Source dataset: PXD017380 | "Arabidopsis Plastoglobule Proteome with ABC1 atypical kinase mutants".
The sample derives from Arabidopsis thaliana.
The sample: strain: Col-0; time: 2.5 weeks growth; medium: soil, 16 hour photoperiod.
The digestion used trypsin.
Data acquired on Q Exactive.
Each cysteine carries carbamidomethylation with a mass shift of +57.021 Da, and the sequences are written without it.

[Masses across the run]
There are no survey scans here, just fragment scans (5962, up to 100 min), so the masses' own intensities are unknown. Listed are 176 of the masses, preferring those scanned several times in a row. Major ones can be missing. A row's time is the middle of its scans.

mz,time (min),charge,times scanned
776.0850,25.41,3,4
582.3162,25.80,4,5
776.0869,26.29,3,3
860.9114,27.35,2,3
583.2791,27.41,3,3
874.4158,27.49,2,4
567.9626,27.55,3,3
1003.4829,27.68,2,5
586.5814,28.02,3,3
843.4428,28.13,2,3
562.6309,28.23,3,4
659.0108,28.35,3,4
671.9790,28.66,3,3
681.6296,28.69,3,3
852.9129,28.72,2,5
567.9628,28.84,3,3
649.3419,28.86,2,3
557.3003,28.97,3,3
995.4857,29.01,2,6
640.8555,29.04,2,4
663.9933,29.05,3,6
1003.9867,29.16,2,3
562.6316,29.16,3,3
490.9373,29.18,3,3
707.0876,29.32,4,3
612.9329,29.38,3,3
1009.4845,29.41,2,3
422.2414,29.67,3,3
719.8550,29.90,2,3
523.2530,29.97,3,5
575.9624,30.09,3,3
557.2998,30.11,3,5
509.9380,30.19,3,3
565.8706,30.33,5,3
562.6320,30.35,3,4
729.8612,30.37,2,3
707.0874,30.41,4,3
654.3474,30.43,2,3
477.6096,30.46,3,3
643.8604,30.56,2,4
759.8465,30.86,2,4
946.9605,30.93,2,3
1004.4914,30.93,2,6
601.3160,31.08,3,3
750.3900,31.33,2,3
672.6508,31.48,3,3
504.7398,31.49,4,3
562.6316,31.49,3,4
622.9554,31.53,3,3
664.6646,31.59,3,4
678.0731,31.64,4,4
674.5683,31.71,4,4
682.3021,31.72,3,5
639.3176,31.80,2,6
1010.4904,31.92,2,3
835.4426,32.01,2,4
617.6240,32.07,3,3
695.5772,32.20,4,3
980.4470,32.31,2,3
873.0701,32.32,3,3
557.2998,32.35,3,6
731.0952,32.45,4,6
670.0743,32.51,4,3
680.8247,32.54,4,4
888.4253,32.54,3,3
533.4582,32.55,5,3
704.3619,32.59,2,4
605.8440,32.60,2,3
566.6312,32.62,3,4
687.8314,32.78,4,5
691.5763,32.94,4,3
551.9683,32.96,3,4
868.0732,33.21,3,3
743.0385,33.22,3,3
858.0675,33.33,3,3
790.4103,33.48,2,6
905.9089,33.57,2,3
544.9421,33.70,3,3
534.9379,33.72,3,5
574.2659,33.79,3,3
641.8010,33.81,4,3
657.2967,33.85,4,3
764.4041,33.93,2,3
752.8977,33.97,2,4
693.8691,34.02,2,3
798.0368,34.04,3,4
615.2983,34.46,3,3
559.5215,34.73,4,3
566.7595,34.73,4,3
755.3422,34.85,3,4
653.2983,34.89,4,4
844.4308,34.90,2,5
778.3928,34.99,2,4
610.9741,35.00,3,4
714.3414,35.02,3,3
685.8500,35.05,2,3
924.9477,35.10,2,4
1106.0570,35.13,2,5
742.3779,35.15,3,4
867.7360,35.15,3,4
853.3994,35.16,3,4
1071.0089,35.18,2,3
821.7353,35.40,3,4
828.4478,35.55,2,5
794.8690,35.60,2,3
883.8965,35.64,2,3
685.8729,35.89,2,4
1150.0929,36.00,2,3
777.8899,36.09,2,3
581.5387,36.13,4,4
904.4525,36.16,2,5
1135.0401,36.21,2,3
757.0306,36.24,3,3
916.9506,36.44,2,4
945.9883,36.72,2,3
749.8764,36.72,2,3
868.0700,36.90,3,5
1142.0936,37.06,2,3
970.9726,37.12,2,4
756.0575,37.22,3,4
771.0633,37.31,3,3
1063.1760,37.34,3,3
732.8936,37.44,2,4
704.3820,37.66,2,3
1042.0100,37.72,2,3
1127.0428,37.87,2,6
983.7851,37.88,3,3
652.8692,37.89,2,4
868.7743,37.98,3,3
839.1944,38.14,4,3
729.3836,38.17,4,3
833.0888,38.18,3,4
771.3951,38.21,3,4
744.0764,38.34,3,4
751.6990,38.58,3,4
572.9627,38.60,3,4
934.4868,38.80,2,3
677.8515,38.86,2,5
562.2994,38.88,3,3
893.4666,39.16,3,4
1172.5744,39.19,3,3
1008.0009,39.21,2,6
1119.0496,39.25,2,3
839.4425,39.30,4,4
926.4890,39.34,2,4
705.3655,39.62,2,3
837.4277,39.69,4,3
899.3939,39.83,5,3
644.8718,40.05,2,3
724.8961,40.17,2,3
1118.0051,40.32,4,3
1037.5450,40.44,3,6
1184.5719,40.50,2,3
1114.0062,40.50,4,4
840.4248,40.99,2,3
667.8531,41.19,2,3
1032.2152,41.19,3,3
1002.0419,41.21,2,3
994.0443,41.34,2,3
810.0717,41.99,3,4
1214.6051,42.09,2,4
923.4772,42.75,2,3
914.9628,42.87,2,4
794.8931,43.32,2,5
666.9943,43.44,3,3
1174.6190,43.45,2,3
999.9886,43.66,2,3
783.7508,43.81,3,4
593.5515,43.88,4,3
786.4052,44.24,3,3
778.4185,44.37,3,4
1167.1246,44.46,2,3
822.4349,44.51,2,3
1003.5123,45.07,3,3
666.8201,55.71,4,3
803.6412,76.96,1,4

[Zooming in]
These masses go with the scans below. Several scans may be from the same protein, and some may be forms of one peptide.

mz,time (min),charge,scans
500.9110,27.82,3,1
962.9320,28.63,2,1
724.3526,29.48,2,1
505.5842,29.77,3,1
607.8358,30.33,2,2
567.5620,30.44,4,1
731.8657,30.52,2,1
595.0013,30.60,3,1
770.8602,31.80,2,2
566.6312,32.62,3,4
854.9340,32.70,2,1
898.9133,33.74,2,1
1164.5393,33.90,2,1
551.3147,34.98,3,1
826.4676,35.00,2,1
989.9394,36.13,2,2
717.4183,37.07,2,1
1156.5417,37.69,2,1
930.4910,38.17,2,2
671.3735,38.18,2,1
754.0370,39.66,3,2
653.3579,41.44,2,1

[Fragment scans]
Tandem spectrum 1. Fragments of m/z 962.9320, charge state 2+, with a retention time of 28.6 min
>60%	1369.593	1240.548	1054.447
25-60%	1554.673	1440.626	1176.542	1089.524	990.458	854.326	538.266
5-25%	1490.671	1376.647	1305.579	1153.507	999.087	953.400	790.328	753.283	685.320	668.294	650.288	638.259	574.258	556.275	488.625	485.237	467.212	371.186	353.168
Best candidate: EQLNAESVTVTDM[+15.9949]SGDGR
Match confidence: near certain, 99%
Not ruled out: none
Ion assignments: 485.237: b4+, 538.266: b5-H2O+, 556.275: b5+, 574.258: y6-CH4SO+, 638.259: y6+, 668.294: b6-NH3+, 685.320: b6+, 753.283: y7+, 790.328: y8-CH4SO+, 854.326: y8+, 953.400: y9+, 1054.447: y10+, 1089.524: y11-CH4SO+, 1153.507: y11+, 1240.548: y12+, 1369.593: y13+, 1440.626: y14+, 1490.671: y15-CH4SO+, 1554.673: y15+

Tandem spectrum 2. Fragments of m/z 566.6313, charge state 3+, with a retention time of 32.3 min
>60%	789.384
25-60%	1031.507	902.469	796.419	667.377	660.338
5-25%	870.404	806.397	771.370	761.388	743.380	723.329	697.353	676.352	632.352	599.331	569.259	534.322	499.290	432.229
Best candidate: no peptide assigned

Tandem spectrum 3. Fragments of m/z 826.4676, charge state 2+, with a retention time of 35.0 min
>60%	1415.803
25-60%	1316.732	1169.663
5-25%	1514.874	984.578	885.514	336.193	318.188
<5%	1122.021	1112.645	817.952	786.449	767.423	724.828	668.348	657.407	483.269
Best candidate: HVVFGQVVEGLNVVR
Match confidence: near certain, 99%
Not ruled out: none
Ion assignments: 318.188: b3-H2O+, 483.269: b4+, 657.407: y6+, 668.348: b6+, 767.423: b7+, 786.449: y7+, 817.952: parent-NH3++, 885.514: y8+, 984.578: y9+, 1112.645: y10+, 1169.663: y11+, 1316.732: y12+, 1415.803: y13+, 1514.874: y14+

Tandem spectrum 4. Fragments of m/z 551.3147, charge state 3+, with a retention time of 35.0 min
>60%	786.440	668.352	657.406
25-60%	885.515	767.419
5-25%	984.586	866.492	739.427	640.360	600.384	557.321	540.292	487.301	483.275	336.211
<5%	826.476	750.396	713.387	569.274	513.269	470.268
Same neutral mass as scan 3, at another charge and at about the same time. Recurring here: scan 3's b4+, b6+, b7+, y6+, y7+, y8+ and y9+.
Best candidate: HVVFGQVVEGLNVVR
Match confidence: near certain, 99%
Not ruled out: none
Ion assignments: 470.268: y4-NH3+, 483.275: b4+, 487.301: y4+, 540.292: b5+, 600.384: y5+, 640.360: a6+, 657.406: y6+, 668.352: b6+, 739.427: a7+, 750.396: b7-NH3+, 767.419: b7+, 786.440: y7+, 866.492: b8+, 885.515: y8+, 984.586: y9+

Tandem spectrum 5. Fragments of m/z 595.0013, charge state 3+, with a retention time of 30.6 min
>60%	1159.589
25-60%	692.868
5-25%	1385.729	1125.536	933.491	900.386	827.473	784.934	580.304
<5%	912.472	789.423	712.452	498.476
Best candidate: LTAIPKPEGSVTDVDLK
Match confidence: very likely, 90%
Not ruled out: none
Ion assignments: 580.304: y11++, 692.868: y13++, 784.934: y15++, 789.423: y7+, 933.491: y9+, 1159.589: y11+

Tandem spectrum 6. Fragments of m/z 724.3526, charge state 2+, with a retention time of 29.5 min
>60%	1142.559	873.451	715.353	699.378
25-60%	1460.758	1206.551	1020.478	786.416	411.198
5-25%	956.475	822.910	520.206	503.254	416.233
Best candidate: QIWM[+15.9949]SSPVSGPSR
Match confidence: near certain, 99%
Not ruled out: none
Ion assignments: 411.198: b3-NH3+, 416.233: y4+, 503.254: y5+, 699.378: y7+, 715.353: parent-H2O++, 786.416: y8+, 873.451: y9+, 956.475: y10-CH4SO+, 1020.478: y10+, 1142.559: y11-CH4SO+, 1206.551: y11+

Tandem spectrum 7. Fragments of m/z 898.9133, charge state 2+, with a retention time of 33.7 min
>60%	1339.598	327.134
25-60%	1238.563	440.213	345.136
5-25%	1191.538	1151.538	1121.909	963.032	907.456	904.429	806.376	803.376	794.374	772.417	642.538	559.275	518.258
Best candidate: DQTITSDEIKETTANM
Match confidence: very likely, 90%
Not ruled out: none
Ion assignments: 327.134: b3-H2O+, 345.136: b3+, 440.213: b4-H2O+, 559.275: b5+, 794.374: y7+, 907.456: y8+, 1151.538: y10+, 1238.563: y11+, 1339.598: y12+

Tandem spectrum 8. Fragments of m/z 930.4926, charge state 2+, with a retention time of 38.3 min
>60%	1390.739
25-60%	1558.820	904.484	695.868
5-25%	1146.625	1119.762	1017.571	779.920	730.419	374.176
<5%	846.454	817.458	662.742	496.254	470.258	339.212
Best candidate: VAMPAPFEISSGQVTIGR
Match confidence: very likely, 90%
Not ruled out: none
Ion assignments: 695.868: y13++, 730.419: y7+, 779.920: y15++, 817.458: y8+, 904.484: y9+, 1017.571: y10+, 1146.625: y11+, 1390.739: y13+, 1558.820: y15+

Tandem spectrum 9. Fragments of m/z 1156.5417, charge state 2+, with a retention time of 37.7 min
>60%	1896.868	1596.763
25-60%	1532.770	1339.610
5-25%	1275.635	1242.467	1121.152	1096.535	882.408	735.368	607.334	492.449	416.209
Best candidate: SSQINDAGSIDQTLM[+15.9949]QSMELK
Match confidence: likely, 80%
Not ruled out: SSQINDAGSIDQTLMQSM[+15.9949]ELK, long shot, 10%
Ion assignments (top candidate): 416.209: b4+, 735.368: y6+, 882.408: y7+, 1096.535: y9+, 1339.610: y11+, 1596.763: y14+, 1896.868: y17+

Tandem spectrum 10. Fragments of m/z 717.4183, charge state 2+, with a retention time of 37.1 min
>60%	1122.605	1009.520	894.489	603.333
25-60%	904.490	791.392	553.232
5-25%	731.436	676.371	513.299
Best candidate: VLVIDYKPTSVSL
Match confidence: very likely, 90%
Not ruled out: none
Ion assignments: 603.333: y6+, 731.436: y7+, 894.489: y8+, 1009.520: y9+, 1122.605: y10+

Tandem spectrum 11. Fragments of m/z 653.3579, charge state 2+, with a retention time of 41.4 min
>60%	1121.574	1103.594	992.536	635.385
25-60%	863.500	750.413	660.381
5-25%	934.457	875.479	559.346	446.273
Best candidate: ALEELDSLFLR
Match confidence: near certain, 99%
Not ruled out: none
Ion assignments: 635.385: y5+, 750.413: y6+, 863.500: y7+, 992.536: y8+, 1121.574: y9+

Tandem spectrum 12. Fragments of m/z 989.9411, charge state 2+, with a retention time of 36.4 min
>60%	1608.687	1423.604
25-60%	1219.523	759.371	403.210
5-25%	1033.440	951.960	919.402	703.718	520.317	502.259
Best candidate: AAEVGQGFWNCPCVPMR
Match confidence: very likely, 90%
Not ruled out: none
Ion assignments: 403.210: y3+, 759.371: y6+, 919.402: y7+, 1033.440: y8+, 1219.523: y9+, 1423.604: y11+, 1608.687: y13+

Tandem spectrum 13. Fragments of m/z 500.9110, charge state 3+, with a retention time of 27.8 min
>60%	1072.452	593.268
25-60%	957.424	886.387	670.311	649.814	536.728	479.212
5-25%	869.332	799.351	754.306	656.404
Best candidate: TTLIDASEHDVDGK
Match confidence: near certain, 99%
Not ruled out: none
Ion assignments: 479.212: y9++, 536.728: y10++, 593.268: y11++, 649.814: y12++, 670.311: y6+, 799.351: y7+, 886.387: y8+, 957.424: y9+, 1072.452: y10+

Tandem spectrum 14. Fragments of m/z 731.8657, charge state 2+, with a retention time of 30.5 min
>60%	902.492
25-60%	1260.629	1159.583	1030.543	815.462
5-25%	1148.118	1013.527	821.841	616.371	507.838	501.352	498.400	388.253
Best candidate: AMTEQSAQDLLQK
Match confidence: near certain, 99%
Not ruled out: none
Ion assignments: 388.253: y3+, 616.371: y5+, 815.462: y7+, 902.492: y8+, 1013.527: y9-NH3+, 1030.543: y9+, 1159.583: y10+, 1260.629: y11+

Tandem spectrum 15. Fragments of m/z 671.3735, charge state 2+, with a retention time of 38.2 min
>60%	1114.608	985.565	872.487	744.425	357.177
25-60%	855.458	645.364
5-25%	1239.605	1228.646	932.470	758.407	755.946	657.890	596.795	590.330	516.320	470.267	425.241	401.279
Best candidate: INELQVEDLLR
Match confidence: near certain, 99%
Not ruled out: none
Ion assignments: 357.177: b3+, 401.279: y3+, 470.267: b4+, 516.320: y4+, 645.364: y5+, 744.425: y6+, 855.458: y7-NH3+, 872.487: y7+, 985.565: y8+, 1114.608: y9+, 1228.646: y10+

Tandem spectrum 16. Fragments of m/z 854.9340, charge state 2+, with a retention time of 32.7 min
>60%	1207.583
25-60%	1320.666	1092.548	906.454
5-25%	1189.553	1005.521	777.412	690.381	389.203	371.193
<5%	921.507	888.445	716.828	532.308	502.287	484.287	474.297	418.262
Best candidate: TSSLIDSVESGTNATVK
Match confidence: near certain, 99%
Not ruled out: none
Ion assignments: 371.193: b4-H2O+, 389.203: b4+, 418.262: y4+, 502.287: b5+, 532.308: y5+, 690.381: y7+, 777.412: y8+, 888.445: y9-H2O+, 906.454: y9+, 1005.521: y10+, 1092.548: y11+, 1207.583: y12+, 1320.666: y13+

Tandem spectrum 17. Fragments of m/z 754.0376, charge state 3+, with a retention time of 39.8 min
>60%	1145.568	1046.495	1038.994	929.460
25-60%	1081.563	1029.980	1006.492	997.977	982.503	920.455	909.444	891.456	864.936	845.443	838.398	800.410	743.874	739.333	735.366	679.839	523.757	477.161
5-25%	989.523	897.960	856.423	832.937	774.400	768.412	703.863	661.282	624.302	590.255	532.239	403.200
Best candidate: AIW[+31.9898]EELQNVVHAVDQM[+15.9949]TTK
Match confidence: very likely, 85%
Not ruled out: none
Ion assignments: 403.200: b3+, 477.161: W[+31.9898]EE internal, 523.757: y9++, 532.239: b4+, 624.302: y5+, 661.282: b5+, 679.839: y12++, 735.366: y13-NH3++, 739.333: y6+, 743.874: y13++, 768.412: y14-CH4SO++, 774.400: y7-CH4SO+, 800.410: y14++, 832.937: y15-CH4SO++, 838.398: y7+, 845.443: y8-CH4SO+, 856.423: y15-NH3++, 864.936: y15++, 909.444: y8+, 920.455: y16-H2O++, 929.460: y16++, 982.503: y9-CH4SO+, 997.977: b17-H2O++, 1029.980: y17-NH3++, 1046.495: y9+, 1081.563: y10-CH4SO+, 1145.568: y10+

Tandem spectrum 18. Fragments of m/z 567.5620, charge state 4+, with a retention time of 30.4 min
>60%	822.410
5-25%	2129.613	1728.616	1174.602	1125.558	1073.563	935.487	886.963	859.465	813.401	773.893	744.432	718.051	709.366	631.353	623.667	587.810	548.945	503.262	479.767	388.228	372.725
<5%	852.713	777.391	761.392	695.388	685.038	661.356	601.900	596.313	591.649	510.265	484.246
Best candidate: LTAIPKPEGSVTDVDLKDVNR
Match confidence: near certain, 99%
Not ruled out: none
Ion assignments: 372.725: y6++, 388.228: y3+, 479.767: y8++, 503.262: y4+, 587.810: y10++, 623.667: y17+++, 631.353: y5+, 661.356: y18+++, 685.038: y19+++, 709.366: y13++, 744.432: y6+, 773.893: y14++, 813.401: y15-H2O++, 822.410: y15++, 859.465: y7+, 1073.563: y9+, 1174.602: y10+

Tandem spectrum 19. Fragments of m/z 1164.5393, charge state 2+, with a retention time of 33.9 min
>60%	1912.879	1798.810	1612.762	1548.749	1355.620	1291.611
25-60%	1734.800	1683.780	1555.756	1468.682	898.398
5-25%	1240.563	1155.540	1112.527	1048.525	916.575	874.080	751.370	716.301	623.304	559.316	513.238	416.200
Best candidate: SSQINDAGSIDQTLM[+15.9949]QSM[+15.9949]ELK
Match confidence: near certain, 99%
Not ruled out: none
Ion assignments: 513.238: b5-NH3+, 623.304: y5+, 751.370: y6+, 898.398: y7+, 1048.525: y9-CH4SO+, 1112.527: y9+, 1155.540: parent-H2O++, 1291.611: y11-CH4SO+, 1355.620: y11+, 1468.682: y12+, 1548.749: y14-CH4SO+, 1555.756: y13+, 1612.762: y14+, 1683.780: y15+, 1798.810: y16+, 1912.879: y17+

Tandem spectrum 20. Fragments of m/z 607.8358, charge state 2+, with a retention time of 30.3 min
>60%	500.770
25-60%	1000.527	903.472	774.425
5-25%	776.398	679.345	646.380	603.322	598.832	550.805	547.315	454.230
Best candidate: LTPEQVAEISK
Match confidence: near certain, 99%
Not ruled out: none
Ion assignments: 454.230: PEQV internal, 500.770: y9++, 547.315: y5+, 598.832: parent-H2O++, 646.380: y6+, 774.425: y7+, 903.472: y8+, 1000.527: y9+

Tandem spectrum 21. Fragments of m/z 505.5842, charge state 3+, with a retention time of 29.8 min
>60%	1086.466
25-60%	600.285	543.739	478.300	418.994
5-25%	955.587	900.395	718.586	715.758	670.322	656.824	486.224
Best candidate: TTLIDASE[+14.0157]HDVDGK
Match confidence: long shot, 30%
Not ruled out: none
Ion assignments: 486.224: y9++, 543.739: y10++, 600.285: y11++, 656.824: y12++, 670.322: y6+, 900.395: y8+, 1086.466: y10+

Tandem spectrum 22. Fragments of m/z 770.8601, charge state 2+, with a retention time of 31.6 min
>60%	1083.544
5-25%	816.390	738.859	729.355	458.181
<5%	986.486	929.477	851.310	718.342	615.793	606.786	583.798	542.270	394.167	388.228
Best candidate: YFM[+15.9949]PGLSPEDAAAR
Match confidence: near certain, 99%
Not ruled out: none
Ion assignments: 388.228: y4+, 458.181: b3+, 542.270: y11++, 583.798: y12-CH4SO++, 606.786: y12-H2O++, 615.793: y12++, 729.355: y7+, 738.859: parent-CH4SO++, 816.390: y8+, 929.477: y9+, 986.486: y10+, 1083.544: y11+

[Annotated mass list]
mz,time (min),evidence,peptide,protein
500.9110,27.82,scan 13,TTLIDASEHDVDGK,PPL1
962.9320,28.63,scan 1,EQLNAESVTVTDM[+15.9949]SGDGR,BOLA4
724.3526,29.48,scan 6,QIWM[+15.9949]SSPVSGPSR,FH
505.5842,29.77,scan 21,TTLIDASE[+14.0157]HDVDGK (only a guess),"PPL1, if the peptide is right"
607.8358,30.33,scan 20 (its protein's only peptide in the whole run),LTPEQVAEISK,Inhibitor I9 domain-containing protein (Q8LAP0) (rests on one peptide)
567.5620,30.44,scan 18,LTAIPKPEGSVTDVDLKDVNR,LEA14
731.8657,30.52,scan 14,AMTEQSAQDLLQK,PDL2
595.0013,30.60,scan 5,LTAIPKPEGSVTDVDLK,LEA14
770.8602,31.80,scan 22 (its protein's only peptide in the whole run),YFM[+15.9949]PGLSPEDAAAR,PNSL2 (rests on one peptide)
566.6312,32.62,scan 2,unknown,-
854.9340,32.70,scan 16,TSSLIDSVESGTNATVK,hypothetical protein (A0A7G2ESL0)
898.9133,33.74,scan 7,DQTITSDEIKETTANM,FTRC
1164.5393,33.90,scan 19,SSQINDAGSIDQTLM[+15.9949]QSM[+15.9949]ELK,BOLA4
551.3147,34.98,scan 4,HVVFGQVVEGLNVVR,CYP19-1
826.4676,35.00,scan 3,HVVFGQVVEGLNVVR,CYP19-1
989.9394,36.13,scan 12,AAEVGQGFWNCPCVPMR,FTRC
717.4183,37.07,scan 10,VLVIDYKPTSVSL,HS1
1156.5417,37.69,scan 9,SSQINDAGSIDQTLM[+15.9949]QSMELK (site uncertain),BOLA4
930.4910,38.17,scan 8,VAMPAPFEISSGQVTIGR,hypothetical protein (A0A7G2EBX1)
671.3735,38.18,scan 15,INELQVEDLLR,PDL2
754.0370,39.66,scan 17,AIW[+31.9898]EELQNVVHAVDQM[+15.9949]TTK,BOLA4
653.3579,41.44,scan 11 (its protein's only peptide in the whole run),ALEELDSLFLR,DUF7880 domain-containing protein (F4IUI9) (rests on one peptide)

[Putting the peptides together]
- Scans 1, 9, 17 and 19: 3 peptides of Protein BOLA4, chloroplastic/mitochondrial (BOLA4, Q9LF68). These scans cover residues 88-108, 111-128 and 154-172 of its 177 residues.
- Scans 5 and 18: 2 peptides of Probable desiccation-related protein LEA14 (LEA14, O03983). These scans cover residues 16-36 of its 151 residues.
- Scans 7 and 12: 2 peptides of Ferredoxin-thioredoxin reductase catalytic chain, chloroplastic (FTRC, Q9SJ89). These scans cover residues 94-110 and 131-146 of its 146 residues.
- Scans 14 and 15: 2 peptides of Pterin-4-alpha-carbinolamine dehydratase 2, mitochondrial (PDL2, Q6QJ72). These scans cover residues 81-93 and 171-181 of its 187 residues.